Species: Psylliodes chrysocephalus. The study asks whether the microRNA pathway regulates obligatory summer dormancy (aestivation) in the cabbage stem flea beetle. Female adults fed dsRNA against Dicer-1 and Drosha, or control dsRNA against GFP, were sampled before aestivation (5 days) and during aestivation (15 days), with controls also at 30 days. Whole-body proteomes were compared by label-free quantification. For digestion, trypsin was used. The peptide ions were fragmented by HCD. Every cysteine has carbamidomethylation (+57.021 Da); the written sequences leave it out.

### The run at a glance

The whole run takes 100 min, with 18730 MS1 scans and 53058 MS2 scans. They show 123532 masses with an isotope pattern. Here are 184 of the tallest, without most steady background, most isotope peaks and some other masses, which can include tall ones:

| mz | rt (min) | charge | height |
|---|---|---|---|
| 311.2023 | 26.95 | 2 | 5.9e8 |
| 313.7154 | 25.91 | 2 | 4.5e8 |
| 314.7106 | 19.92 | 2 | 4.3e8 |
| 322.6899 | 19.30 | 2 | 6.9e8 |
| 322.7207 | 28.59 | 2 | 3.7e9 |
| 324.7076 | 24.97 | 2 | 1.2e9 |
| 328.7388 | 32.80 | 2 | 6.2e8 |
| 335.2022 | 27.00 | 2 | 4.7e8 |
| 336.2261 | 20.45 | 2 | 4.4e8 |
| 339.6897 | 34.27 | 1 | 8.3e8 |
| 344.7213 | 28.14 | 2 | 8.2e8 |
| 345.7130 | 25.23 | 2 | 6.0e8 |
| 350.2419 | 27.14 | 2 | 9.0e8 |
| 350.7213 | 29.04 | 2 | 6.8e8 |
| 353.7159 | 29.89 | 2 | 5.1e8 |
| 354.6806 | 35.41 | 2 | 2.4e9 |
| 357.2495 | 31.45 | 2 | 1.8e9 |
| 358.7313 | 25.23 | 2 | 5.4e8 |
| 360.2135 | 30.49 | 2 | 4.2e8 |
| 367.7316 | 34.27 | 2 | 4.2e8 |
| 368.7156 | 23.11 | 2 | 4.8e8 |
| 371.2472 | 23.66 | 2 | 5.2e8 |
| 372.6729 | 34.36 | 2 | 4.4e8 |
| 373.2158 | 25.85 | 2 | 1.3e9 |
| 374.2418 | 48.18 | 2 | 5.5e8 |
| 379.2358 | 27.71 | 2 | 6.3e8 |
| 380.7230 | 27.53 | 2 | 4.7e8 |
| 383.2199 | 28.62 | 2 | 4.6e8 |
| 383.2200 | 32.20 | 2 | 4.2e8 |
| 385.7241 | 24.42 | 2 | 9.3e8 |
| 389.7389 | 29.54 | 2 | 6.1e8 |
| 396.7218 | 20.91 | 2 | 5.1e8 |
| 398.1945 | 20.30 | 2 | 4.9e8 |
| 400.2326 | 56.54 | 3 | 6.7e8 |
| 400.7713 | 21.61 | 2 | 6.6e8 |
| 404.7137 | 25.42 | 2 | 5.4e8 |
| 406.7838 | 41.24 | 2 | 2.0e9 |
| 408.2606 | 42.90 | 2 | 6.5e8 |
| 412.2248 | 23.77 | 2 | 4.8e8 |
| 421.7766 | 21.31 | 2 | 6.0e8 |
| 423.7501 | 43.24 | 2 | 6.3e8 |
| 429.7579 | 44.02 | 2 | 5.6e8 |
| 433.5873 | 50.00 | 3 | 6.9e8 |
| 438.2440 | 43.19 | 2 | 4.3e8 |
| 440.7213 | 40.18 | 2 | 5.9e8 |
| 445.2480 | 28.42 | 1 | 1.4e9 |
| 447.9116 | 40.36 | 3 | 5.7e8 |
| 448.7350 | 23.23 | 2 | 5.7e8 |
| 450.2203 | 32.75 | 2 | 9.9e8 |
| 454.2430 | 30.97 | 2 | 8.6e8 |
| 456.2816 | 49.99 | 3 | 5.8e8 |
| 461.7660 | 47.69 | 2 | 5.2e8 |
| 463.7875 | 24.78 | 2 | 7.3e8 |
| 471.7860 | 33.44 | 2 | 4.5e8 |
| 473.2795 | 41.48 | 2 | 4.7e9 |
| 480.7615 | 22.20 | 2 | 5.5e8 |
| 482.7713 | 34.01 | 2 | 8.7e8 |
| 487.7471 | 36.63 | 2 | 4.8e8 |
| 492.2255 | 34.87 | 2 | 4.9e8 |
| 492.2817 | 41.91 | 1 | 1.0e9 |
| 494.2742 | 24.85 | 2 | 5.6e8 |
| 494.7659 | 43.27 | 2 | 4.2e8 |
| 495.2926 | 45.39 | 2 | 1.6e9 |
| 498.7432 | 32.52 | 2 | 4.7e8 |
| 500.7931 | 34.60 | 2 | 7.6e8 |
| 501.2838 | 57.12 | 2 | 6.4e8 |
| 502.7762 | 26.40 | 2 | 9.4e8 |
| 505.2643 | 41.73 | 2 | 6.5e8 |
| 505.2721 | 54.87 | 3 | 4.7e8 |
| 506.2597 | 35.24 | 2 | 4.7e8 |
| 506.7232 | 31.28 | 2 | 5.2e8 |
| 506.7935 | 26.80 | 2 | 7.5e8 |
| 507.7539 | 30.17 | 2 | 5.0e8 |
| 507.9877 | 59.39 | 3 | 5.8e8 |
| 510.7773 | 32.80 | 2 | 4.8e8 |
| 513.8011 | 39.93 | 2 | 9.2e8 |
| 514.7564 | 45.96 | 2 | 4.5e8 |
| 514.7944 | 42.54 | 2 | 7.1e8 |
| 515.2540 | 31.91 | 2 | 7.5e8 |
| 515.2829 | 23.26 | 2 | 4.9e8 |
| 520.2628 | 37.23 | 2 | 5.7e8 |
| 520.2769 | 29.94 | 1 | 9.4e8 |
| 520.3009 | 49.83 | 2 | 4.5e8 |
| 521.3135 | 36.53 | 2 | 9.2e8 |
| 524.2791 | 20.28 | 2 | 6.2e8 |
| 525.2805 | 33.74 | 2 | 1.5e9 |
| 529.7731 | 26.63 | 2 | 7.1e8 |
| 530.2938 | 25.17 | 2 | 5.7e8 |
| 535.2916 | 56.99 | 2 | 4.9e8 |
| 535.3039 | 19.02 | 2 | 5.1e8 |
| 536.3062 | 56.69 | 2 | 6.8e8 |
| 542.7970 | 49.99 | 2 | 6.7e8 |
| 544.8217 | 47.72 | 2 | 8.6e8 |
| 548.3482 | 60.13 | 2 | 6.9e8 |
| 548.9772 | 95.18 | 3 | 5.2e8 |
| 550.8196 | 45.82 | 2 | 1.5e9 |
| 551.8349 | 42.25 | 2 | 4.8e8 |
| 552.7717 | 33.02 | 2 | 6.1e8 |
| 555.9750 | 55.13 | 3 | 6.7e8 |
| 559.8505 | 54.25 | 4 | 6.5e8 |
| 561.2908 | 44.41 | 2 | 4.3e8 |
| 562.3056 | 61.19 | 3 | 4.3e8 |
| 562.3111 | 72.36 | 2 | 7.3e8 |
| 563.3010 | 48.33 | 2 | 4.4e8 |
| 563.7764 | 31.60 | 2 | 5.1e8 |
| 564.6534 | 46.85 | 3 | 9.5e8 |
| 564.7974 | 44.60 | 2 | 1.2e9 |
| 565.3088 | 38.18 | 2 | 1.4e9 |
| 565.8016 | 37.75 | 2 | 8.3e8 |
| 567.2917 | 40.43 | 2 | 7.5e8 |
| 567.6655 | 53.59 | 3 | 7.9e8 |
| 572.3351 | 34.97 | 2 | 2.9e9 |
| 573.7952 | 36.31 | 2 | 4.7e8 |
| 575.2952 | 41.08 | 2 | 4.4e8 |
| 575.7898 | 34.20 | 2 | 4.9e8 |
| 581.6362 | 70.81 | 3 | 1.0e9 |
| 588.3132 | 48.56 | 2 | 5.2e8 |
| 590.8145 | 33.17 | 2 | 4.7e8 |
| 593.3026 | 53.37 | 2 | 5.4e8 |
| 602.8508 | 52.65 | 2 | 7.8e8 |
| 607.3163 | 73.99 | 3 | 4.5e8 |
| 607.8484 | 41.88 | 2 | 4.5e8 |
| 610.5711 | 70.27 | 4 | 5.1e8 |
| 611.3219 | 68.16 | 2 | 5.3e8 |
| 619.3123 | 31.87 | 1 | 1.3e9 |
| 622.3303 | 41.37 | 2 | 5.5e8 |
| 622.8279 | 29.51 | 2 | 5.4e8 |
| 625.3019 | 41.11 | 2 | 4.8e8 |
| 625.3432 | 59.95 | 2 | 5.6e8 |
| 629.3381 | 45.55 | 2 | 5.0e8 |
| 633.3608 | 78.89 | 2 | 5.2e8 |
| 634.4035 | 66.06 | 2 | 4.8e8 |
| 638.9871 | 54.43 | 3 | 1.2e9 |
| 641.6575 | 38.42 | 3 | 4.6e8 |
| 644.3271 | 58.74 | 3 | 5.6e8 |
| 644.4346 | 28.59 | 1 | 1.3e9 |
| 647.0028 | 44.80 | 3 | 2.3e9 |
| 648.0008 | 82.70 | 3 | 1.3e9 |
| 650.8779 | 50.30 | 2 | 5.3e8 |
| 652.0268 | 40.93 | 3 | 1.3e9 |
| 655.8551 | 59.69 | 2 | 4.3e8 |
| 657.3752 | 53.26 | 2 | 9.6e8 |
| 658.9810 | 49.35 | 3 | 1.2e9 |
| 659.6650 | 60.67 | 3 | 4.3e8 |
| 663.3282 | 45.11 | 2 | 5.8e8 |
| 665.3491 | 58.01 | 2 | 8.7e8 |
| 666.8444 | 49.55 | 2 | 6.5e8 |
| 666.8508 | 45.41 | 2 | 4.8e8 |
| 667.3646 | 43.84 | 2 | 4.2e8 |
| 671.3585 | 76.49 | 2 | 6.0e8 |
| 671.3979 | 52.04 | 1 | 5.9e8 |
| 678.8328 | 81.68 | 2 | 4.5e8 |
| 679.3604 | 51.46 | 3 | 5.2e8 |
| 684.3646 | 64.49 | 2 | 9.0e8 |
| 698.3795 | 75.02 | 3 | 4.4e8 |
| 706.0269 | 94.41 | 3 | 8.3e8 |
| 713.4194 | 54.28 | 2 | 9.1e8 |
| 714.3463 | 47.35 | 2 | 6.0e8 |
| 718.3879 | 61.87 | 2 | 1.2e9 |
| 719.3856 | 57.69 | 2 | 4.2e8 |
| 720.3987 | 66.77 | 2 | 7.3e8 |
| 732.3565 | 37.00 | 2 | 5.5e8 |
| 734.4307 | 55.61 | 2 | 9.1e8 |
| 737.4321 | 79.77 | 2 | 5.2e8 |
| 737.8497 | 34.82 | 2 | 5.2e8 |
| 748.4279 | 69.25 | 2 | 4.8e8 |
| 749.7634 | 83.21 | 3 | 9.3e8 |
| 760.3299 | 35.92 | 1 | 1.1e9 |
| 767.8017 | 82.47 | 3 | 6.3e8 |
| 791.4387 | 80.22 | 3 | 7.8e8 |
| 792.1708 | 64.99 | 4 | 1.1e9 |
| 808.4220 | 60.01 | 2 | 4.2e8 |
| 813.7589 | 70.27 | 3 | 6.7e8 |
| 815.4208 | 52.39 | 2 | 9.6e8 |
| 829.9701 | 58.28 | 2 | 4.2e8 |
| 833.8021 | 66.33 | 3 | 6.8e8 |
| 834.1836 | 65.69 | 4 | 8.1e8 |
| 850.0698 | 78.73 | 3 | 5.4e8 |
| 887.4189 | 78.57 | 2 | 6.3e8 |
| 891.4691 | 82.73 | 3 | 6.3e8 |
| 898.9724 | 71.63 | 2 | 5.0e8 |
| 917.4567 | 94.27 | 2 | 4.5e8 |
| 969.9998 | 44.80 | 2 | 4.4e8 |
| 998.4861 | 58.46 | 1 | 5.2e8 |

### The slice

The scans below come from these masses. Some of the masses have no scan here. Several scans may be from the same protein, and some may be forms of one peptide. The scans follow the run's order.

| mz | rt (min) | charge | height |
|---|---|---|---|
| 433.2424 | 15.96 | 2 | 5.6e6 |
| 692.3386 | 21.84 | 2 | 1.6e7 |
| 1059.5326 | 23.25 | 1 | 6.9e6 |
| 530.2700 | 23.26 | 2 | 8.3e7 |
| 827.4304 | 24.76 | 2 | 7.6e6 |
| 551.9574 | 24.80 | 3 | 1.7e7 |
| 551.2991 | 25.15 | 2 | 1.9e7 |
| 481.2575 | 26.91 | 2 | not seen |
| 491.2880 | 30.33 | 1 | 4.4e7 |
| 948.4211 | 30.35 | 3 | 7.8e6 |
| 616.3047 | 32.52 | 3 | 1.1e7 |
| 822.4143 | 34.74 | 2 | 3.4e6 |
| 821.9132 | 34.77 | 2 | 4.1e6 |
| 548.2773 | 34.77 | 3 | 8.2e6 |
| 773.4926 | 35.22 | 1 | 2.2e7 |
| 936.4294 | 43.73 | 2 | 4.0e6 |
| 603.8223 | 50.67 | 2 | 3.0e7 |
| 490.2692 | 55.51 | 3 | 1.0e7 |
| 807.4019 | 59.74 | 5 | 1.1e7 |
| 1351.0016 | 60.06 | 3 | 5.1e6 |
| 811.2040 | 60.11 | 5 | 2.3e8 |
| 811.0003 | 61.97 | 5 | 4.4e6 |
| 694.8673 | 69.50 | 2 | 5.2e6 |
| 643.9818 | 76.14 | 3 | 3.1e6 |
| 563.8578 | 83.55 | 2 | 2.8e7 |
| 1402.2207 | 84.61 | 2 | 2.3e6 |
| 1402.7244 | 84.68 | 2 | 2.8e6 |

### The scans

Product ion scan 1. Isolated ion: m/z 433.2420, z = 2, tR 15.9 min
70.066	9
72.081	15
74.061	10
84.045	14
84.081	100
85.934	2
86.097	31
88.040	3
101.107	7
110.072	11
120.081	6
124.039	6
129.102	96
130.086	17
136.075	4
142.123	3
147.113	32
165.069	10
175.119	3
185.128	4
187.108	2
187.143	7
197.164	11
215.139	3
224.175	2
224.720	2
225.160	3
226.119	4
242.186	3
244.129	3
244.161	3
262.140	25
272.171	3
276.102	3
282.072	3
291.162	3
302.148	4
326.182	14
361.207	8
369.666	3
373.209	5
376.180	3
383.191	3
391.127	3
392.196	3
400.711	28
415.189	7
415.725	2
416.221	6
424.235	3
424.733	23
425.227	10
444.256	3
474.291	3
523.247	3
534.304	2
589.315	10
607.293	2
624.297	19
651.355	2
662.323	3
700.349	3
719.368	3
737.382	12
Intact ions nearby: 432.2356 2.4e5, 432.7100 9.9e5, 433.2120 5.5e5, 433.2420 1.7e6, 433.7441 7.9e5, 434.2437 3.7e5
Peptide: KLTFNDK, probability 0.95
From: Peptidase S1 domain-containing protein (PSYICH_LOCUS1643, A0A9P0CAT5)
Fragment ions: {"imm. K-NH3": 84.081, "y(1)-H2O": 129.102, "y(1)": 147.113, "imm. L/I": 86.097, "y(2)": 262.140, "parent-NH3^2": 424.733, "y(5)": 624.297, "y(1)-NH3": 130.086, "y(6)": 737.382, "imm. T": 74.061, "a(1)": 101.107, "imm. F": 120.081, "parent-H2O^2": 424.235, "y(3)": 376.180, "b(6)": 719.368, "y(2)-H2O": 244.129, "y(4)": 523.247, "imm. D": 88.040, "b(2)": 242.186, "b(2)-NH3": 225.160, "b(2)-H2O": 224.175}

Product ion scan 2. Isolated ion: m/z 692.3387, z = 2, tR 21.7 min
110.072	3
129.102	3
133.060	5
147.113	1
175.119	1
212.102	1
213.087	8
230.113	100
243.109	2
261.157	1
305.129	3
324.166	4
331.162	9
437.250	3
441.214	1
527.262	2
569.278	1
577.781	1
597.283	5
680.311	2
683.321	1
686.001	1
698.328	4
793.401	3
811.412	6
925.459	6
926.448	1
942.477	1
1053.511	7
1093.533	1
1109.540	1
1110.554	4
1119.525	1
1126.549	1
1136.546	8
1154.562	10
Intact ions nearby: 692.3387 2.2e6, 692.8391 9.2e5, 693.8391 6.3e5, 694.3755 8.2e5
Peptide: VSHLCTLNQTPN, probability 0.99
From: Peptidase S1 domain-containing protein (PSYICH_LOCUS1643, A0A9P0CAT5)
Fragment ions: {"y(2)": 230.113, "b(10)": 1154.562, "y(3)": 331.162, "y(2)-NH3": 213.087, "b(10)-H2O": 1136.546, "b(9)": 1053.511, "b(7)": 811.412, "b(8)": 925.459, "y(1)": 133.060, "b(5)": 597.283, "b(3)": 324.166, "b(6)": 698.328, "b(4)": 437.250, "b(7)-H2O": 793.401, "imm. H": 110.072, "b(6)-H2O": 680.311, "b(9)^2": 527.262, "internal NQ": 243.109, "y(4)-H2O": 441.214, "b(10)-NH3^2": 569.278, "b(10)^2": 577.781, "y(2)-H2O": 212.102}

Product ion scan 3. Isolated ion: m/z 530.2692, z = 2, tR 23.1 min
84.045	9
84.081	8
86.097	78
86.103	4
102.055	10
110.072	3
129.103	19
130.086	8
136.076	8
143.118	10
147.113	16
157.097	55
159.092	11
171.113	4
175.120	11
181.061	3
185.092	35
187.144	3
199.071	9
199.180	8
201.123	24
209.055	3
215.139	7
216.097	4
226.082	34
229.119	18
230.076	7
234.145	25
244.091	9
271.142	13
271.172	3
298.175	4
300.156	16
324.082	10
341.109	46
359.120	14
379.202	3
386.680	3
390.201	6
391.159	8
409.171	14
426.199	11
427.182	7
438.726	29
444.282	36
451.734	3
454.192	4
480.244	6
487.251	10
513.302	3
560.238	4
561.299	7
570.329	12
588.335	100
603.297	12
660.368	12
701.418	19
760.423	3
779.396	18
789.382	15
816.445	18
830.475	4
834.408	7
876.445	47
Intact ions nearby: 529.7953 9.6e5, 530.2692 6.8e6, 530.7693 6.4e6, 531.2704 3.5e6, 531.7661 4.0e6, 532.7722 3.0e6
Peptide: ENDLGSPLSK, probability 0.99
From: Peptidase S1 domain-containing protein (PSYICH_LOCUS1643, A0A9P0CAT5)
Fragment ions: {"y(6)": 588.335, "imm. L/I": 86.097, "internal SP-CO": 157.097, "b(3)-H2O": 341.109, "y(4)": 444.282, "internal SP": 185.092, "b(2)-H2O": 226.082, "y(2)": 234.145, "internal LS": 201.123, "y(1)-H2O": 129.103, "y(7)": 701.418, "y(8)": 816.445, "internal DL": 229.119, "y(1)": 147.113, "b(3)": 359.120, "y(6)-H2O": 570.329, "internal LG-CO": 143.118, "a(1)": 102.055, "imm. E-H2O": 84.045, "b(2)": 244.091, "y(1)-NH3": 130.086, "imm. K-NH3": 84.081, "internal ND": 230.076, "a(2)": 216.097, "internal SPL": 298.175, "b(4)-H2O": 454.192, "internal LG": 171.113, "y(5)-H2O": 513.302}

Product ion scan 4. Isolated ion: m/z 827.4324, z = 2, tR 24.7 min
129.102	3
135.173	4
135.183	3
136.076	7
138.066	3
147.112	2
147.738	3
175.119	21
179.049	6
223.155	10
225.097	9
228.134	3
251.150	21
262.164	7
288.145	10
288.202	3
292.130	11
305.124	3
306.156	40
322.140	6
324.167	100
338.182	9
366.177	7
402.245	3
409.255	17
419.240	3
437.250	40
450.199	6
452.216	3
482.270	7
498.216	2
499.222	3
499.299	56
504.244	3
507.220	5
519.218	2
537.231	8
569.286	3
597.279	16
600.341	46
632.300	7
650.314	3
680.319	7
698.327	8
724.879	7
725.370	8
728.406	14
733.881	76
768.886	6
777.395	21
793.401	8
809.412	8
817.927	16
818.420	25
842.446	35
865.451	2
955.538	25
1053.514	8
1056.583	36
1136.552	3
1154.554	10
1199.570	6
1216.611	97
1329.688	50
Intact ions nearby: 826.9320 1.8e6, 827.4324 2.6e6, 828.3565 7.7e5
Peptide: VSHLCTLNQTPNIR via the M+1 peak, probability 0.99
From: Peptidase S1 domain-containing protein (PSYICH_LOCUS1643, A0A9P0CAT5)
Fragment ions: {"b(3)": 324.167, "y(10)": 1216.611, "y(12)^2": 733.881, "y(4)": 499.299, "y(11)": 1329.688, "y(5)": 600.341, "b(3)-H2O": 306.156, "b(4)": 437.250, "y(9)": 1056.583, "y(7)": 842.446, "parent-NH3^2": 818.420, "y(8)": 955.538, "y(13)^2": 777.395, "internal HL": 251.150, "y(1)": 175.119, "a(4)": 409.255, "parent-H2O^2": 817.927, "b(5)": 597.279, "y(6)": 728.406, "internal HL-CO": 223.155, "b(10)": 1154.554, "internal SH": 225.097, "internal SHL": 338.182, "b(7)-H2O": 793.401, "b(9)": 1053.514, "y(12)-NH3^2": 725.370, "b(6)": 698.327, "y(4)-NH3": 482.270, "b(6)-H2O": 680.319, "y(12)-H2O^2": 724.879, "y(13)-NH3^2": 768.886, "y(10)-NH3": 1199.570, "b(4)-H2O": 419.240, "a(5)": 569.286, "b(10)-H2O": 1136.552, "y(3)": 402.245, "y(2)": 288.202, "internal LN": 228.134, "internal SHLC": 498.216}

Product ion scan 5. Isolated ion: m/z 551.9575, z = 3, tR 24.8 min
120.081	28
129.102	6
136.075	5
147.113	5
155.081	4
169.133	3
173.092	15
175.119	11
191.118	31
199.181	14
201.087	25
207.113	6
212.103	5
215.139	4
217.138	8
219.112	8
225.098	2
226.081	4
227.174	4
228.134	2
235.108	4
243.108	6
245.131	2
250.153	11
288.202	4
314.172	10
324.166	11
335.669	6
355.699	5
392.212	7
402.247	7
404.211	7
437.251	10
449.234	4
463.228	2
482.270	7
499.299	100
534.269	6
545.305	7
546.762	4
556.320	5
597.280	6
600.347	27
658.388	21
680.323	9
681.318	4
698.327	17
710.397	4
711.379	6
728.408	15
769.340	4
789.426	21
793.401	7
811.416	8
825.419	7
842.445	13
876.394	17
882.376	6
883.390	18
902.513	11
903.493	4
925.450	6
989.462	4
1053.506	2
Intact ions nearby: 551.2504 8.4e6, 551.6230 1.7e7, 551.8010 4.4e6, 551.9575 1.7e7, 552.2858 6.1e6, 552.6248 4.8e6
Peptide: VSHLCTLNQTPNIR via the M+1 peak, probability 0.99
From: Peptidase S1 domain-containing protein (PSYICH_LOCUS1643, A0A9P0CAT5)
Fragment ions: {"y(4)": 499.299, "y(5)": 600.347, "b(6)": 698.327, "y(6)": 728.408, "y(7)": 842.445, "y(4)^2": 250.153, "b(3)": 324.166, "y(1)": 175.119, "b(4)": 437.251, "b(6)-H2O": 680.323, "b(7)": 811.416, "b(7)-H2O": 793.401, "y(3)": 402.247, "y(7)-NH3": 825.419, "y(4)-NH3": 482.270, "b(8)": 925.450, "internal NQ": 243.108, "b(5)": 597.280, "y(6)-NH3": 711.379, "internal PN": 212.103, "y(6)-H2O^2": 355.699, "internal TL": 215.139, "y(2)": 288.202, "y(6)-H2O": 710.397, "internal LN": 228.134, "internal SH": 225.098, "b(9)": 1053.506, "b(8)^2": 463.228}

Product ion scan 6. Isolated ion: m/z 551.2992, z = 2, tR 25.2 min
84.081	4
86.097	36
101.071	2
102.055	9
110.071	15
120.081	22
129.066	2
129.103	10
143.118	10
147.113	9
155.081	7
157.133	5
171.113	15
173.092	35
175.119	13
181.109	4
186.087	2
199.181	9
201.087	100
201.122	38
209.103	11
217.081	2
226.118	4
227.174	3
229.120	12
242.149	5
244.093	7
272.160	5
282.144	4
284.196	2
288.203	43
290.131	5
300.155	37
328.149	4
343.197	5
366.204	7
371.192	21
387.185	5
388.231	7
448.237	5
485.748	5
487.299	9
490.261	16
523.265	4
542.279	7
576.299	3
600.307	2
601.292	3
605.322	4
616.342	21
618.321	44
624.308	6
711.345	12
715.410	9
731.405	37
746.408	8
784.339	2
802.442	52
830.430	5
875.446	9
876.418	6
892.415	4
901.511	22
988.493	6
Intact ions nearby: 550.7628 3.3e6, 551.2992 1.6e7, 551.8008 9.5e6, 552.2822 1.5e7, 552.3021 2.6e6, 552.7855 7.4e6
Peptide: LGTDVEVVNR, probability 0.99
From: NAD(+) kinase (PSYICH_LOCUS14739, A0A9P0DDV8)
Fragment ions: {"imm. L/I": 86.097, "y(5)": 616.342, "b(2)": 171.113, "y(1)": 175.119, "a(2)": 143.118, "y(4)": 487.299, "y(6)": 715.410, "imm. E": 102.055, "y(3)": 388.231, "b(4)": 387.185, "y(9)-H2O^2": 485.748, "y(7)": 830.430, "b(3)": 272.160}
Looks chimeric with: AEVAIQSDIR [z=2] - b(2) 201.087, y(2) 288.203, b(3) 300.155, b(4) 371.192, y(4) 490.261, y(5) 618.321, y(6) 731.405, y(7) 802.442, y(8) 901.511

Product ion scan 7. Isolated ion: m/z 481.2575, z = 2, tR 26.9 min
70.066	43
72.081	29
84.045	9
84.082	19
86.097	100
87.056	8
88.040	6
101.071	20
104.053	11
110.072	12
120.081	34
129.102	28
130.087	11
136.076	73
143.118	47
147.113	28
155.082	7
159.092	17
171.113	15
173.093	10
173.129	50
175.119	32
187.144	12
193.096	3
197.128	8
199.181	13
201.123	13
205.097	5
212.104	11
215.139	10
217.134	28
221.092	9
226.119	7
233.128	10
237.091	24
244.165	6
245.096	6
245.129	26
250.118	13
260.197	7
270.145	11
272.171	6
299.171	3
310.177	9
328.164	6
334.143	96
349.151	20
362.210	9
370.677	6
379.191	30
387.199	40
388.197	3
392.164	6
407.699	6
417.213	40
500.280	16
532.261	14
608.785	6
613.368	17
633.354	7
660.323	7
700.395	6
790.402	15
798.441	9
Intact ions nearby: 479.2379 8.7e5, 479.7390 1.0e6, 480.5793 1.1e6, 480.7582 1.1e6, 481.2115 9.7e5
Peptide: YGQLIPDR, probability 0.99
From: Cytochrome P450 (PSYICH_LOCUS2249, A0A9P0CIU2)
Fragment ions: {"imm. L/I": 86.097, "imm. Y": 136.076, "imm. P": 70.066, "y(3)": 387.199, "y(1)": 175.119, "imm. Q": 101.071, "b(3)": 349.151, "y(5)": 613.368, "y(4)": 500.280, "imm. Q-NH3": 84.045, "y(6)-H2O^2": 362.210, "b(2)": 221.092, "y(7)": 798.441, "imm. D": 88.040, "internal GQL": 299.171, "a(2)": 193.096}

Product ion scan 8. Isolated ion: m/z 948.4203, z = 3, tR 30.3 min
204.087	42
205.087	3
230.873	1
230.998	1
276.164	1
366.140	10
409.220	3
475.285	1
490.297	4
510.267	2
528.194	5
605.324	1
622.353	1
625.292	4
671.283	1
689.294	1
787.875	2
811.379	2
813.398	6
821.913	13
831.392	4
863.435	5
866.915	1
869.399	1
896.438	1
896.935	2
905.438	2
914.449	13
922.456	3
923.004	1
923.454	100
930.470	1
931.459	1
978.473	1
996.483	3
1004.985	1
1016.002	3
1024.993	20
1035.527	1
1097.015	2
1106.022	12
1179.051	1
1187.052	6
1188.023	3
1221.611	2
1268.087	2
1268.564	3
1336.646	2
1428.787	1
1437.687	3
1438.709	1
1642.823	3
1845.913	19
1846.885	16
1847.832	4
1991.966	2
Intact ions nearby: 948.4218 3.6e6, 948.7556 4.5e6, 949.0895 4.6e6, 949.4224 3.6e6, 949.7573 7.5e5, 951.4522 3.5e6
Peptide: LASHTDWIN[Glycan:HexNAc2Hex4Fuc1]DTITR, probability 0.90
From: Peptidase S1 domain-containing protein (PSYICH_LOCUS1643, A0A9P0CAT5)
Fragment ions: {"Y1^2": 923.454, "ox HexNAc": 204.087, "Y2^2": 1024.993, "Y1": 1845.913, "Y0^2": 821.913, "Y3^2": 1106.022, "ox HexHexNAc": 366.140, "Y4^2": 1187.052, "ox Hex2HexNAc": 528.194, "y(4)": 490.297, "b(6)": 625.292, "Y1+Fuc^2": 996.483, "Y0": 1642.823, "ox HexNAc isotope": 205.087, "b(4)": 409.220, "b(5)": 510.267, "b(7)": 811.379, "Y5^2": 1268.087, "Y1+Fuc": 1991.966, "y(2)": 276.164, "y(5)": 605.324}

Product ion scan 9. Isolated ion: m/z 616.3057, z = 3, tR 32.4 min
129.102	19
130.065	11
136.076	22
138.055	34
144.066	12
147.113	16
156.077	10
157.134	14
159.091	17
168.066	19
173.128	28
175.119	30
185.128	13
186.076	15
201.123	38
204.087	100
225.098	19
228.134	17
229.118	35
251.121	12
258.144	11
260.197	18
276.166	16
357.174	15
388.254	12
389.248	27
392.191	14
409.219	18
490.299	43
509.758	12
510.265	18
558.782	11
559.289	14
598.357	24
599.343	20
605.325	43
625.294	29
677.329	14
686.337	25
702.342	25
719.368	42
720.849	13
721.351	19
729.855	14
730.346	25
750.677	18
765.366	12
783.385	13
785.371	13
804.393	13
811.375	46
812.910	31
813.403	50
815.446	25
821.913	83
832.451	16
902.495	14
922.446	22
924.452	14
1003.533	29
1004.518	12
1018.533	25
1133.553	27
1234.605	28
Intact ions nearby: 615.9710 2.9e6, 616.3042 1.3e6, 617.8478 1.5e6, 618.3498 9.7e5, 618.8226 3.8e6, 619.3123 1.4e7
Peptide: LASHTDWINDTITRNS via the M+3 peak, probability 0.70
From: Peptidase S1 domain-containing protein (PSYICH_LOCUS1643, A0A9P0CAT5), if the peptide is right
Fragment ions: {"b(7)": 811.375, "b(14)^2": 812.910, "b(6)": 625.294, "parent^2": 922.446, "b(5)": 510.265, "b(4)": 409.219, "imm. W": 159.091, "b(8)": 924.452, "a(2)": 157.134, "b(14)-NH3^2": 804.393, "b(2)": 185.128}

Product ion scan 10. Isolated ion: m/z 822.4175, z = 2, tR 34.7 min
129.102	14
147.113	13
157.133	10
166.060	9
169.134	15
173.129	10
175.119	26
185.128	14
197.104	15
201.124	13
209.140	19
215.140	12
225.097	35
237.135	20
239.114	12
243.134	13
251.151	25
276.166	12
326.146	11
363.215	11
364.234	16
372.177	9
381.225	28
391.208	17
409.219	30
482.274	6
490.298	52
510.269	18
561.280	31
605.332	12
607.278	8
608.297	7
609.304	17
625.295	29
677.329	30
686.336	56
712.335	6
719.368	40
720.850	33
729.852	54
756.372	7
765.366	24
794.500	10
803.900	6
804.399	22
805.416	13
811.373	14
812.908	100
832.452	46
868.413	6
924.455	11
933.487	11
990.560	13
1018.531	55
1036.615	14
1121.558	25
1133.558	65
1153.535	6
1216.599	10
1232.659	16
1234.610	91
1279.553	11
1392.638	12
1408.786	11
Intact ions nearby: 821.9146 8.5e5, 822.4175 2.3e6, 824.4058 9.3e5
Peptide: LASHTDWINDTITR via the M+1 peak, probability 0.99
From: Peptidase S1 domain-containing protein (PSYICH_LOCUS1643, A0A9P0CAT5)
Fragment ions: {"parent-H2O^2": 812.908, "y(10)": 1234.610, "y(9)": 1133.558, "y(11)^2": 686.336, "y(8)": 1018.531, "y(12)^2": 729.852, "y(4)": 490.298, "y(7)": 832.452, "y(6)": 719.368, "internal SH": 225.097, "y(12)-H2O^2": 720.850, "y(11)-H2O^2": 677.329, "b(4)": 409.219, "b(6)": 625.295, "a(4)": 381.225, "y(1)": 175.119, "y(13)^2": 765.366, "b(5)": 510.269, "b(4)-H2O": 391.208, "internal SH-CO": 197.104, "b(7)": 811.373, "b(2)": 185.128, "y(2)": 276.166, "internal TI": 215.140, "internal HT": 239.114, "internal SHT": 326.146, "b(8)": 924.455, "a(2)": 157.133, "y(10)-H2O": 1216.599, "b(6)-H2O": 607.278, "y(13)-H2O^2": 756.372, "b(10)": 1153.535, "a(5)": 482.274}

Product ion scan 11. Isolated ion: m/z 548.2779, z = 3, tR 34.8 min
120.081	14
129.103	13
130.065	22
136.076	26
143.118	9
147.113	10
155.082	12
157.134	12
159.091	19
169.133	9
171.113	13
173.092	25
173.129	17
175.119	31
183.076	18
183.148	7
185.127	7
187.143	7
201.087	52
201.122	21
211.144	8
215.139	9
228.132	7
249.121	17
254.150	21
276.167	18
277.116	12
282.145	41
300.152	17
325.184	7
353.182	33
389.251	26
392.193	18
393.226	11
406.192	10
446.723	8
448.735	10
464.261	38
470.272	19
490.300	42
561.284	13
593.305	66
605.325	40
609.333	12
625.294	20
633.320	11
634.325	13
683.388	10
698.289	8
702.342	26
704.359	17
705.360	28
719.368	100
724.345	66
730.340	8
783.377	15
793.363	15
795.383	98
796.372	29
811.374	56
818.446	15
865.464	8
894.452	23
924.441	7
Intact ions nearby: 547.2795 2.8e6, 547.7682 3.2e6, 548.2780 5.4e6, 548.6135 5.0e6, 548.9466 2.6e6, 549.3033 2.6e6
Peptide: LASHTDWINDTITR, probability 0.99
From: Peptidase S1 domain-containing protein (PSYICH_LOCUS1643, A0A9P0CAT5)
Fragment ions: {"y(6)": 719.368, "b(7)": 811.374, "y(4)": 490.300, "y(5)": 605.325, "y(1)": 175.119, "y(3)": 389.251, "y(6)-NH3": 702.342, "b(3)-H2O": 254.150, "b(6)": 625.294, "imm. W": 159.091, "y(2)": 276.167, "b(7)-H2O": 793.363, "a(7)": 783.377, "a(2)": 157.134, "b(7)^2": 406.192, "b(2)": 185.127}
Looks chimeric with: EAVAMEAFAR [z=2] - b(2) 201.087, y(3) 393.226, y(4) 464.261, y(5) 593.305, y(6) 724.345, y(7) 795.383, y(8) 894.452

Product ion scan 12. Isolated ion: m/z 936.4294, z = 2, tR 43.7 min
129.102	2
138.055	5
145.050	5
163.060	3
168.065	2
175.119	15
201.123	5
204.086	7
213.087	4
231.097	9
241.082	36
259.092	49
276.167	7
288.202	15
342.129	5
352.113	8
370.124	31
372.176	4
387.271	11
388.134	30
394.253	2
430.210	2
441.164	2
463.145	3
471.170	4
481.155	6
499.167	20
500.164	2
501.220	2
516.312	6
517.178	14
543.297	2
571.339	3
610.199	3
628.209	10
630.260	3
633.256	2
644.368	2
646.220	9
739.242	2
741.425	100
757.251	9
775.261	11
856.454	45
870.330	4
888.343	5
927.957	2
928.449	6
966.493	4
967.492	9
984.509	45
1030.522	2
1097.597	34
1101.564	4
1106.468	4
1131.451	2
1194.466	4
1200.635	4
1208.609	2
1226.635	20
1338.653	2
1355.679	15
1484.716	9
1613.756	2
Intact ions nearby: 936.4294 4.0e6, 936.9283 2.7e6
Peptide: EEEEEELQDPQEVLR, probability 0.99
From: Cytochrome b-c1 complex subunit 6 (PSYICH_LOCUS8453, A0A9P0D0S8)
Fragment ions: {"y(6)": 741.425, "b(2)": 259.092, "y(8)": 984.509, "y(7)": 856.454, "b(2)-H2O": 241.082, "y(9)": 1097.597, "b(3)-H2O": 370.124, "b(3)": 388.134, "y(10)": 1226.635, "b(4)-H2O": 499.167, "y(1)": 175.119, "y(11)": 1355.679, "y(2)": 288.202, "b(4)": 517.178, "y(3)": 387.271, "b(6)": 775.261, "b(5)-H2O": 628.209, "b(5)": 646.220, "a(2)": 231.097, "y(8)-NH3": 967.492, "y(12)": 1484.716, "b(6)-H2O": 757.251, "y(4)": 516.312, "b(7)": 888.343, "internal DP": 213.087, "y(8)-H2O": 966.493, "internal EEL": 372.176, "b(7)-H2O": 870.330, "y(10)-H2O": 1208.609, "internal EEEL": 501.220, "y(13)": 1613.756, "y(5)": 644.368, "y(11)-NH3": 1338.653}

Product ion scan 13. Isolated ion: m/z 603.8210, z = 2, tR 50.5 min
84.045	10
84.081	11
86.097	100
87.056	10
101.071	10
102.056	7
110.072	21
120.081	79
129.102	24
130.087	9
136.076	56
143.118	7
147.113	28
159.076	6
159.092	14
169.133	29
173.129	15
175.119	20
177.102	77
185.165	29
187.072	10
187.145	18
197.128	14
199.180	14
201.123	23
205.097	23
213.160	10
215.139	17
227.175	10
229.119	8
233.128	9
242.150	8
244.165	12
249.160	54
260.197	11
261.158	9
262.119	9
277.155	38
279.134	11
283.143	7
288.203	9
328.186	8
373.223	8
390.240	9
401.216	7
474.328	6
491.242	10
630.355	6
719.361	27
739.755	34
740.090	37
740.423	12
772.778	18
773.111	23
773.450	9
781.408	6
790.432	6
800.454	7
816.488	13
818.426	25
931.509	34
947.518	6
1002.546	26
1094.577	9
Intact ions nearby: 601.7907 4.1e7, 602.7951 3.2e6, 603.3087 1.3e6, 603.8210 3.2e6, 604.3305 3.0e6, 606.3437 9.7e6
Peptide: GFGENDLTLLK, probability 0.85
From: Peptidase S1 domain-containing protein (PSYICH_LOCUS1643, A0A9P0CAT5)
Fragment ions: {"imm. L/I": 86.097, "imm. F": 120.081, "a(2)": 177.102, "y(1)": 147.113, "y(9)": 1002.546, "y(1)-H2O": 129.102, "b(2)": 205.097, "y(7)": 816.488, "y(2)": 260.197, "imm. K-NH3": 84.081, "imm. E-H2O": 84.045, "imm. N": 87.056, "y(1)-NH3": 130.087, "b(3)": 262.119, "imm. E": 102.056, "y(4)": 474.328}

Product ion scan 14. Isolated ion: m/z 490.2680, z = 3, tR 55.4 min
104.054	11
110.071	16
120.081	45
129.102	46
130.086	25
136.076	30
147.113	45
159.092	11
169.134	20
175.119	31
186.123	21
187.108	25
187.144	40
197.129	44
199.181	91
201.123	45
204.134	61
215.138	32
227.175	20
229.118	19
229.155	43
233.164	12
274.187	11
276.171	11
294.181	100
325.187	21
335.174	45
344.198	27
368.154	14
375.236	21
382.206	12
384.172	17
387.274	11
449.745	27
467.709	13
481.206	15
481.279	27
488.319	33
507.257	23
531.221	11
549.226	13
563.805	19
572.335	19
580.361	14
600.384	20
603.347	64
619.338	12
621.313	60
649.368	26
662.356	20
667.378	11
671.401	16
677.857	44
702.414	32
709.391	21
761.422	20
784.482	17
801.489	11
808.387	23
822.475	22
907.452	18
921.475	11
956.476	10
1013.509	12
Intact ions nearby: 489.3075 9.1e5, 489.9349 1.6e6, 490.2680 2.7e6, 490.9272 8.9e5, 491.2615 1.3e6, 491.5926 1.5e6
Peptide: ILDIDHVDLVMGK via the M+1 peak, probability 0.99
From: Mitochondrial import inner membrane translocase subunit TIM44 (PSYICH_LOCUS384, A0A9P0CDF3)
Fragment ions: {"a(2)": 199.181, "y(2)": 204.134, "y(11)^2": 621.313, "y(1)-H2O": 129.102, "y(3)": 335.174, "y(1)": 147.113, "y(12)^2": 677.857, "y(8)^2": 449.745, "internal LVM": 344.198, "y(2)-NH3": 187.108, "y(1)-NH3": 130.086, "y(9)^2": 507.257, "y(2)-H2O": 186.123, "b(2)": 227.175, "y(7)": 761.422, "y(6)": 662.356, "y(10)^2": 563.805, "imm. H": 110.071, "internal DIDH": 481.206, "y(9)": 1013.509, "imm. M": 104.054, "b(8)": 921.475}

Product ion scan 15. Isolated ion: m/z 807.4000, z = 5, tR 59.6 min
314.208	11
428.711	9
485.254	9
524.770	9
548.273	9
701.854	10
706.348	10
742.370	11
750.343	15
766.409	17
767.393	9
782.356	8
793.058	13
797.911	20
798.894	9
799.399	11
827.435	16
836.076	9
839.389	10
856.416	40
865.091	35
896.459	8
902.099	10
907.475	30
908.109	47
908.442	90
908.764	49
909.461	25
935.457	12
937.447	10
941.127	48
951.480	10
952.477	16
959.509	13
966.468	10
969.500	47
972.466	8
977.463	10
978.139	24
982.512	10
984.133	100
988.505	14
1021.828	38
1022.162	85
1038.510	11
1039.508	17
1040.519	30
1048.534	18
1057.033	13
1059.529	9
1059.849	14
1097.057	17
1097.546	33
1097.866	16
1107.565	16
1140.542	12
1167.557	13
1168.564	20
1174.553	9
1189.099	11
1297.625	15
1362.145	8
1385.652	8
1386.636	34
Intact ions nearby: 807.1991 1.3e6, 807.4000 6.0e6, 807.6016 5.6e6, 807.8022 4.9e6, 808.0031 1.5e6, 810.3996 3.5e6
Peptide: VAVGANTENLIEVESEYTHANHPRPDGFGEN[Ammonia-loss]DLTLLK, probability 0.25 or VAVGANTENLIEVESEYTHAN[Ammonia-loss]HPRPDGFGENDLTLLK, probability 0.05
The fragments leave the site open.
From: Peptidase S1 domain-containing protein (PSYICH_LOCUS1643, A0A9P0CAT5), if the peptide is right
Fragment ions under the best match: {"y(24)^3": 908.442, "y(27)^3": 1022.162, "b(10)": 969.500, "b(9)": 856.416, "y(19)-H2O^2": 1048.534, "b(10)-NH3": 952.477, "y(29)^3": 1097.866, "y(23)^2": 1297.625, "y(28)^3": 1059.849, "b(8)": 742.370, "b(9)-NH3": 839.389, "b(10)-H2O": 951.480, "y(31)^3": 1174.553, "y(24)^2": 1362.145, "y(16)^2": 896.459}

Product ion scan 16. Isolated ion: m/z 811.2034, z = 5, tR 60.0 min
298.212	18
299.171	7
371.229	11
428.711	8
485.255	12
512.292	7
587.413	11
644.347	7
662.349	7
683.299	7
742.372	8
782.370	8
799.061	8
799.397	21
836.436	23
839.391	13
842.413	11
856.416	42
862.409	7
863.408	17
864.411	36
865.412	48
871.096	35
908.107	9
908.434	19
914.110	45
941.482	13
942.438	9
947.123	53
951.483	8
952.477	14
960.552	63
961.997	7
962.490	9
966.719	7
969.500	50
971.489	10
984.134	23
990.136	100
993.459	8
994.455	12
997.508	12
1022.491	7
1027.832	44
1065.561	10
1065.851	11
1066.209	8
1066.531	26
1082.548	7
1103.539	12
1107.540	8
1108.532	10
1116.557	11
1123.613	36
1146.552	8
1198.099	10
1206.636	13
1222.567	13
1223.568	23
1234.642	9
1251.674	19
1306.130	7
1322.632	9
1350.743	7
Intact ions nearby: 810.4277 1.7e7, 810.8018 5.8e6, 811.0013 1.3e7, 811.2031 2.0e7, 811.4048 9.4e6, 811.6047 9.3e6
Peptide: VAVGANTENLIEVESEYTHANHPRPDGFGENDLTLLK via the M+2 peak, probability 0.90
From: Peptidase S1 domain-containing protein (PSYICH_LOCUS1643, A0A9P0CAT5)
Fragment ions: {"y(26)^3": 990.136, "y(25)^3": 947.123, "b(10)": 969.500, "y(24)^3": 914.110, "y(27)^3": 1027.832, "b(9)": 856.416, "y(23)^3": 871.096, "y(15)^2": 836.436, "y(21)^3 isotope": 799.397, "b(10)-NH3": 952.477, "b(9)-NH3": 839.391, "y(11)": 1206.636, "y(29)^3": 1103.539, "y(18)^2": 997.508, "y(5)": 587.413, "y(20)^2": 1116.557, "b(11)-NH3": 1065.561, "y(21)^2": 1198.099, "b(10)-H2O": 951.483, "y(21)^3": 799.061, "y(30)^3": 1146.552, "y(20)-H2O^2": 1107.540, "b(8)": 742.372, "y(17)^2": 961.997, "y(23)^2": 1306.130, "b(6)": 512.292, "internal AVGA": 299.171}

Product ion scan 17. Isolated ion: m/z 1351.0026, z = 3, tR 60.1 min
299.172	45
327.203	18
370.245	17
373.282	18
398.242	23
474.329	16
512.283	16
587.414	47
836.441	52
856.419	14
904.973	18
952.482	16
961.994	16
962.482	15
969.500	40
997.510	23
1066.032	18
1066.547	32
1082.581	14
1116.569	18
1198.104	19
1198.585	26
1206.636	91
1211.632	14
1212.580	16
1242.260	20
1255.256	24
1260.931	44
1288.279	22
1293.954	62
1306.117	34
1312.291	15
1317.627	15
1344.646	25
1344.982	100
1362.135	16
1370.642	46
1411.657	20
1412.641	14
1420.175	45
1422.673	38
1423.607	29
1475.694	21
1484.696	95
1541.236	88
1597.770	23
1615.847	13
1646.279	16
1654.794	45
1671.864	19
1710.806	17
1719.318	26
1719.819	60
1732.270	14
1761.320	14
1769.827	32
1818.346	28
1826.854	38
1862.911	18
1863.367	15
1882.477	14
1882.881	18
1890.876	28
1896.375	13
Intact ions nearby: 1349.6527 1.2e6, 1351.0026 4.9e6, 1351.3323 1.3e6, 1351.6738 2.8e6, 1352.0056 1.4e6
Peptide: VAVGANTENLIEVESEYTHANHPRPDGFGENDLTLLK via the M+1 peak, probability 0.99
From: Peptidase S1 domain-containing protein (PSYICH_LOCUS1643, A0A9P0CAT5)
Fragment ions: {"parent-NH3^3": 1344.982, "y(26)^2": 1484.696, "y(11)": 1206.636, "y(27)^2": 1541.236, "y(30)^2 isotope": 1719.819, "y(15)^2": 836.441, "y(5)": 587.414, "y(24)^2": 1370.642, "y(29)^2": 1654.794, "internal AVGA": 299.172, "y(25)^2": 1420.175, "b(10)": 969.500, "y(32)^2": 1826.854, "b(26)^2": 1422.673, "y(23)^2": 1306.117, "y(31)^2": 1769.827, "y(34)^2": 1890.876, "y(32)-NH3^2": 1818.346, "y(30)^2": 1719.318, "parent-H2O^3": 1344.646, "b(5)": 398.242, "y(18)^2": 997.510, "y(28)^2": 1597.770, "y(26)-H2O^2": 1475.694, "y(25)-NH3^2": 1411.657, "y(21)^2": 1198.104, "y(15)": 1671.864, "y(19)^2": 1066.032, "b(4)": 327.203, "y(20)^2": 1116.569, "y(3)": 373.282, "y(16)^2": 904.973, "y(30)-NH3^2": 1710.806, "a(5)": 370.245, "y(29)-NH3^2": 1646.279, "b(10)-NH3": 952.482, "b(6)": 512.283, "y(17)^2": 961.994, "y(24)-NH3^2": 1362.135, "y(4)": 474.329, "y(31)-NH3^2": 1761.320, "b(12)": 1211.632, "b(9)": 856.419, "b(32)^2": 1732.270, "b(11)": 1082.581}

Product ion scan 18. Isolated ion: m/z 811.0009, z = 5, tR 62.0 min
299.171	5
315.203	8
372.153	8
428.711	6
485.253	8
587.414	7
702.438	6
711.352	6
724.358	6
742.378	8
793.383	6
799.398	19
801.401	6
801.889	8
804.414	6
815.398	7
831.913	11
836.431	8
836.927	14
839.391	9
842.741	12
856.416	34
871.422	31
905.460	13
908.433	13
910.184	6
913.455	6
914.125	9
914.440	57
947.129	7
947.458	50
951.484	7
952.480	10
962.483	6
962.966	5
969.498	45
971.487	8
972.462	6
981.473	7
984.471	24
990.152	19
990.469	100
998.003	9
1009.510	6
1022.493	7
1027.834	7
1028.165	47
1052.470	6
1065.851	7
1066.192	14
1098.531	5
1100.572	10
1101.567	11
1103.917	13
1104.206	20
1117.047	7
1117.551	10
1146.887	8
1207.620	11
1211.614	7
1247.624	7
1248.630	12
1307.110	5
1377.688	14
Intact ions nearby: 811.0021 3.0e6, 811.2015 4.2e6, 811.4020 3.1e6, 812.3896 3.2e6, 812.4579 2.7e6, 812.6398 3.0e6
Peptide: VAVGANTENLIEVESEYTHANHPRPDGFGEN[Deamidated]DLTLLK, probability 0.90
From: Peptidase S1 domain-containing protein (PSYICH_LOCUS1643, A0A9P0CAT5)
Fragment ions: {"y(26)^3": 990.469, "y(24)^3": 914.440, "y(25)^3": 947.458, "y(27)^3": 1028.165, "b(10)": 969.498, "b(9)": 856.416, "y(23)^3": 871.422, "y(21)^3": 799.398, "y(15)^2": 836.927, "y(28)^3 isotope": 1066.192, "y(16)^2": 905.460, "y(11)": 1207.620, "y(20)^2 isotope": 1117.551, "b(10)-NH3": 952.480, "b(9)-NH3": 839.391, "y(18)^2": 998.003, "b(8)": 742.378, "y(30)^3": 1146.887, "b(10)-H2O": 951.484, "y(5)": 587.414, "b(12)": 1211.614, "y(20)^2": 1117.047, "y(28)^3": 1065.851, "y(17)^2": 962.483, "b(8)-H2O": 724.358, "y(6)": 702.438, "y(19)^3": 711.352, "internal AVGA": 299.171}

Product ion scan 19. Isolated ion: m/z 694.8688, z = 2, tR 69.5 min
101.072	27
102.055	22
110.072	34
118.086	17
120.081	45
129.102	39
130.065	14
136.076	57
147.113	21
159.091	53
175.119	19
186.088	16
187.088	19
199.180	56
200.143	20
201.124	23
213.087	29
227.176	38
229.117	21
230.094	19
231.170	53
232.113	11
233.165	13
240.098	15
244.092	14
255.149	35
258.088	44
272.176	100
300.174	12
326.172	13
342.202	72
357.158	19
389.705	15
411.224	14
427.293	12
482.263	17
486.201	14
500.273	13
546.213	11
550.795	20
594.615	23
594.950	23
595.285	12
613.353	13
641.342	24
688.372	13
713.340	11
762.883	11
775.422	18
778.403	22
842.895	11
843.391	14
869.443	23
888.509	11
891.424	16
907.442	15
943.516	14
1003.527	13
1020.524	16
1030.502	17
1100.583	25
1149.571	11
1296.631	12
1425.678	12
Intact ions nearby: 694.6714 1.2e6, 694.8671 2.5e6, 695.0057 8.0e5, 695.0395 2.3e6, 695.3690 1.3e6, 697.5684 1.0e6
Peptide: LLDLSASSNEQLV, probability 0.99
From: Mitochondrial import inner membrane translocase subunit TIM44 (PSYICH_LOCUS384, A0A9P0CDF3)
Fragment ions: {"b(3)": 342.202, "a(2)": 199.180, "y(2)": 231.170, "b(2)": 227.176, "imm. Q": 101.072, "imm. E": 102.055, "y(1)": 118.086, "b(10)": 1030.502, "b(6)": 613.353}

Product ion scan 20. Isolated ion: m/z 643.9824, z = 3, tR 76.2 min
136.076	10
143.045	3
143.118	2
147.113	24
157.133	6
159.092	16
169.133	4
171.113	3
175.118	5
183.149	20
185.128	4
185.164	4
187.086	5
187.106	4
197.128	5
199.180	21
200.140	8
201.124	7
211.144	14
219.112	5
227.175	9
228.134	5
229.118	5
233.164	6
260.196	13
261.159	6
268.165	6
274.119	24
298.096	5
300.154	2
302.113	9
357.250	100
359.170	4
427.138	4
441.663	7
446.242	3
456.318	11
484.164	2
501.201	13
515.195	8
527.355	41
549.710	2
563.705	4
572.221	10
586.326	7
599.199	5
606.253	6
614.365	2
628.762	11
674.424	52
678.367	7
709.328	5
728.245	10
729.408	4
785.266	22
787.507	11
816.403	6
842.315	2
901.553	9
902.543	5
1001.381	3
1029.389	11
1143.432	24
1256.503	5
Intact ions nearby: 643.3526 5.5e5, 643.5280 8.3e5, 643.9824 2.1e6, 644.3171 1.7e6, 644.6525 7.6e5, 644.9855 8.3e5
Peptide: DWCHEGPFNLFAVPIK, probability 0.99
From: Mitochondrial import inner membrane translocase subunit TIM44 (PSYICH_LOCUS384, A0A9P0CDF3)
Fragment ions: {"y(3)": 357.250, "y(6)": 674.424, "y(5)": 527.355, "b(9)": 1143.432, "a(2)": 274.119, "y(1)": 147.113, "b(6)": 785.266, "internal PI-CO": 183.149, "imm. W": 159.092, "internal PI": 211.144, "y(2)": 260.196, "y(4)": 456.318, "b(8)": 1029.389, "y(7)": 787.507, "b(10)^2": 628.762, "b(5)": 728.245, "b(9)^2": 572.221, "y(8)": 901.553, "b(2)": 302.113, "internal NL-CO": 200.140, "b(8)^2": 515.195, "b(7)^2": 441.663, "internal LF-CO": 233.164, "internal AVP": 268.165, "internal LF": 261.159, "internal CH": 298.096, "b(10)": 1256.503, "internal NL": 228.134, "internal VP": 197.128, "b(4)": 599.199, "internal FA": 219.112, "internal CHE": 427.138, "internal VP-CO": 169.133, "internal PFN": 359.170, "b(9)-NH3^2": 563.705, "internal NLFA": 446.242, "internal AV": 171.113, "internal AV-CO": 143.118, "internal CHEG": 484.164}

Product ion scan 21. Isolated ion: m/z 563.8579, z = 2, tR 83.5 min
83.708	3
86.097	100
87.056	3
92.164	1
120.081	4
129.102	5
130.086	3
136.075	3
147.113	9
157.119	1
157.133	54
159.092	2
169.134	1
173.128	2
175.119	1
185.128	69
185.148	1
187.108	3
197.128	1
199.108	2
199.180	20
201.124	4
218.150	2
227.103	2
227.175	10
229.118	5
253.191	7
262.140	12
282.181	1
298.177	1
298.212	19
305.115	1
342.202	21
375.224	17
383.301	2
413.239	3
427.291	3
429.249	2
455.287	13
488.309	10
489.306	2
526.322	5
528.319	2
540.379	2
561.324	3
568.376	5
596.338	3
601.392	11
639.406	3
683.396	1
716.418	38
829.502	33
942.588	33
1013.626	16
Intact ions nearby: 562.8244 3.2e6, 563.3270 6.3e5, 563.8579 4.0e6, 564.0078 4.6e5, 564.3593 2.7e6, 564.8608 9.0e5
Peptide: LALLDLLLDK, probability 0.99
From: Cytochrome P450 (PSYICH_LOCUS2249, A0A9P0CIU2)
Fragment ions: {"imm. L/I": 86.097, "b(2)": 185.128, "a(2)": 157.133, "y(6)": 716.418, "y(7)": 829.502, "y(8)": 942.588, "internal LLD": 342.202, "internal LL-CO": 199.180, "b(3)": 298.212, "y(3)": 375.224, "y(9)": 1013.626, "internal LLDL": 455.287, "y(2)": 262.140, "y(5)": 601.392, "internal LL": 227.175, "y(4)": 488.309, "y(1)": 147.113, "internal LD": 229.118, "y(1)-H2O": 129.102, "b(5)": 526.322, "internal LD-CO": 201.124, "y(1)-NH3": 130.086, "internal ALLD": 413.239, "b(6)": 639.406}

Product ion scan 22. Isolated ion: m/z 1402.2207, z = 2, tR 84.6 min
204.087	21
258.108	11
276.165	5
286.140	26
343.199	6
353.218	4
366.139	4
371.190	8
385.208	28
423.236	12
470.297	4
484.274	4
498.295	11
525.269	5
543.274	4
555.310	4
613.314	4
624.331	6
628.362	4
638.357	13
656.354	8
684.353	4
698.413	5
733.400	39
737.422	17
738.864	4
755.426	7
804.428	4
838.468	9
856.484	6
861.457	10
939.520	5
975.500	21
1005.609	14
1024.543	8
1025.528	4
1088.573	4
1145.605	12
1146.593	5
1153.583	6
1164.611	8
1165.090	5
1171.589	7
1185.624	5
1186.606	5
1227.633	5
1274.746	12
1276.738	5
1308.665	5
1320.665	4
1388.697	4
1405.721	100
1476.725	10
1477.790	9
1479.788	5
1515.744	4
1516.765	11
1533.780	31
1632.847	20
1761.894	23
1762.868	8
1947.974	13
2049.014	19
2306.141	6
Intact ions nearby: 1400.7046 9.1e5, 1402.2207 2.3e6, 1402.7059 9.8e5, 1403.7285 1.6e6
Peptide: DGIVIGTVTWEVQPYGINGAPNVFTR, probability 0.99
From: Peptidase S1 domain-containing protein (PSYICH_LOCUS1643, A0A9P0CAT5)
Fragment ions: {"y(13)": 1405.721, "y(6)": 733.400, "y(14)": 1533.780, "b(4)": 385.208, "b(3)": 286.140, "y(16)": 1761.894, "y(9)": 975.500, "y(15)": 1632.847, "y(18)": 2049.014, "b(8)-H2O": 737.422, "y(17)": 1947.974, "b(7)-H2O": 638.357, "y(11)": 1145.605, "y(3)": 423.236, "y(14)-NH3": 1516.765, "b(5)": 498.295, "y(8)": 861.457, "b(9)-H2O": 838.468, "b(10)-H2O": 1024.543, "b(7)": 656.354, "b(8)": 755.426, "b(11)": 1171.589, "b(9)": 856.484, "y(21)^2": 1153.583, "y(21)": 2306.141, "y(2)": 276.165, "y(12)": 1308.665, "b(6)": 555.310, "y(13)-NH3": 1388.697, "y(10)": 1088.573, "a(5)": 470.297, "y(7)": 804.428, "a(7)": 628.362}

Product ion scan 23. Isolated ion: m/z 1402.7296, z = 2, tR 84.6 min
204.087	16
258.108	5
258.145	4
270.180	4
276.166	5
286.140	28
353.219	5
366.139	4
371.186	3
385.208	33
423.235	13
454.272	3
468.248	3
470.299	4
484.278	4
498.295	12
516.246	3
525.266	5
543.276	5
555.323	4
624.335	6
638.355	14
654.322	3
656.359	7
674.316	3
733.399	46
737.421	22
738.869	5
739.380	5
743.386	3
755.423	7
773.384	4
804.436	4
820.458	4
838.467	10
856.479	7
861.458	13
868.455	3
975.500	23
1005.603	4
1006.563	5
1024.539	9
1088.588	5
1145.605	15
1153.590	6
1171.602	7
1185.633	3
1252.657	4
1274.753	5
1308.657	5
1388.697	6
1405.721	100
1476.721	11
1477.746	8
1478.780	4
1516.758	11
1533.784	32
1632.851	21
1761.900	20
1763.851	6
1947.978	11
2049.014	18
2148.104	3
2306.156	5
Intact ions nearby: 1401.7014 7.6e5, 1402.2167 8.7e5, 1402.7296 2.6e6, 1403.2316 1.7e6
Peptide: DGIVIGTVTWEVQPYGINGAPNVFTR via the M+1 peak, probability 0.99
From: Peptidase S1 domain-containing protein (PSYICH_LOCUS1643, A0A9P0CAT5)
Fragment ions: {"y(13)": 1405.721, "y(6)": 733.399, "b(4)": 385.208, "y(14)": 1533.784, "b(3)": 286.140, "y(9)": 975.500, "b(8)-H2O": 737.421, "y(15)": 1632.851, "y(16)": 1761.900, "y(18)": 2049.014, "y(11)": 1145.605, "b(7)-H2O": 638.355, "y(8)": 861.458, "y(3)": 423.235, "b(5)": 498.295, "y(17)": 1947.978, "y(14)-NH3": 1516.758, "b(9)-H2O": 838.467, "b(10)-H2O": 1024.539, "b(7)": 656.359, "b(9)": 856.479, "b(11)": 1171.602, "b(8)": 755.423, "y(13)-NH3": 1388.697, "y(21)^2": 1153.590, "y(21)": 2306.156, "y(2)": 276.166, "y(10)": 1088.588, "y(12)": 1308.657, "y(7)": 804.436, "b(12)-H2O": 1252.657, "a(5)": 470.299, "internal GIV": 270.180, "a(3)": 258.145, "y(19)": 2148.104, "internal VTWE": 516.246}

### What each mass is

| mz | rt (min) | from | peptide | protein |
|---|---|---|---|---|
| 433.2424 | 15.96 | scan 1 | KLTFNDK | Peptidase S1 domain-containing protein (A0A9P0CAT5) |
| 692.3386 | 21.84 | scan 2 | VSHLCTLNQTPN | Peptidase S1 domain-containing protein (A0A9P0CAT5) |
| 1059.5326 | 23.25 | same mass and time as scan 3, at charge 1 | ENDLGSPLSK | Peptidase S1 domain-containing protein (A0A9P0CAT5) |
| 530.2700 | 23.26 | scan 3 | ENDLGSPLSK | Peptidase S1 domain-containing protein (A0A9P0CAT5) |
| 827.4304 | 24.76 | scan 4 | VSHLCTLNQTPNIR via the M+1 peak | Peptidase S1 domain-containing protein (A0A9P0CAT5) |
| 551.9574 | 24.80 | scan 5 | VSHLCTLNQTPNIR via the M+1 peak | Peptidase S1 domain-containing protein (A0A9P0CAT5) |
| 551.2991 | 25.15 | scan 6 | LGTDVEVVNR | NAD(+) kinase (A0A9P0DDV8) |
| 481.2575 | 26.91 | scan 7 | YGQLIPDR | Cytochrome P450 (A0A9P0CIU2) |
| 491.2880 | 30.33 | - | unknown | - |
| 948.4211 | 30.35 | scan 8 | LASHTDWIN[Glycan:HexNAc2Hex4Fuc1]DTITR | Peptidase S1 domain-containing protein (A0A9P0CAT5) |
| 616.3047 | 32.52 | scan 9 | LASHTDWINDTITRNS via the M+3 peak (uncertain) | Peptidase S1 domain-containing protein (A0A9P0CAT5), if the peptide is right |
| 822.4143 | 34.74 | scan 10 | LASHTDWINDTITR via the M+1 peak | Peptidase S1 domain-containing protein (A0A9P0CAT5) |
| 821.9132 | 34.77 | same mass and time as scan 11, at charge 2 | LASHTDWINDTITR | Peptidase S1 domain-containing protein (A0A9P0CAT5) |
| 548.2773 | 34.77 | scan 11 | LASHTDWINDTITR | Peptidase S1 domain-containing protein (A0A9P0CAT5) |
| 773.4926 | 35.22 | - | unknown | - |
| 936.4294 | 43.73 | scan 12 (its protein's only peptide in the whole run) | EEEEEELQDPQEVLR | Cytochrome b-c1 complex subunit 6 (A0A9P0D0S8) (rests on one peptide) |
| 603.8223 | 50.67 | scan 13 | GFGENDLTLLK | Peptidase S1 domain-containing protein (A0A9P0CAT5) |
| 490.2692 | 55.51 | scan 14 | ILDIDHVDLVMGK via the M+1 peak | Mitochondrial import inner membrane translocase subunit TIM44 (A0A9P0CDF3) |
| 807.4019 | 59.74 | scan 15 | VAVGANTENLIEVESEYTHANHPRPDGFGEN[Ammonia-loss]DLTLLK (only a guess) | Peptidase S1 domain-containing protein (A0A9P0CAT5), if the peptide is right |
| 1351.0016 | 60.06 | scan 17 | VAVGANTENLIEVESEYTHANHPRPDGFGENDLTLLK via the M+1 peak | Peptidase S1 domain-containing protein (A0A9P0CAT5) |
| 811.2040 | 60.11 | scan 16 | VAVGANTENLIEVESEYTHANHPRPDGFGENDLTLLK via the M+2 peak | Peptidase S1 domain-containing protein (A0A9P0CAT5) |
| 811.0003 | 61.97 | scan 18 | VAVGANTENLIEVESEYTHANHPRPDGFGEN[Deamidated]DLTLLK | Peptidase S1 domain-containing protein (A0A9P0CAT5) |
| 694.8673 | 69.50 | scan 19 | LLDLSASSNEQLV | Mitochondrial import inner membrane translocase subunit TIM44 (A0A9P0CDF3) |
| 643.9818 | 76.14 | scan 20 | DWCHEGPFNLFAVPIK | Mitochondrial import inner membrane translocase subunit TIM44 (A0A9P0CDF3) |
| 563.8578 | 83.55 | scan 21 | LALLDLLLDK | Cytochrome P450 (A0A9P0CIU2) |
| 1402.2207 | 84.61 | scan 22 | DGIVIGTVTWEVQPYGINGAPNVFTR | Peptidase S1 domain-containing protein (A0A9P0CAT5) |
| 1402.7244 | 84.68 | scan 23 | DGIVIGTVTWEVQPYGINGAPNVFTR via the M+1 peak | Peptidase S1 domain-containing protein (A0A9P0CAT5) |

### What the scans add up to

- Scans 1, 2, 3, 4, 5, 8, 10, 11, 13, 16, 17, 18, 22 and 23: 8 peptides of Peptidase S1 domain-containing protein (PSYICH_LOCUS1643, A0A9P0CAT5). These scans cover residues 82-118, 122-128 and 186-249 of its 251 residues. Scans 9 and 15 may belong here too.
- Scans 7 and 21: 2 peptides of Cytochrome P450 (PSYICH_LOCUS2249, A0A9P0CIU2). These scans cover residues 109-116 and 175-184 of its 236 residues.
- Scans 14, 19 and 20: 3 peptides of Mitochondrial import inner membrane translocase subunit TIM44 (PSYICH_LOCUS384, A0A9P0CDF3). These scans cover residues 304-319, 332-344 and 403-415 of its 415 residues.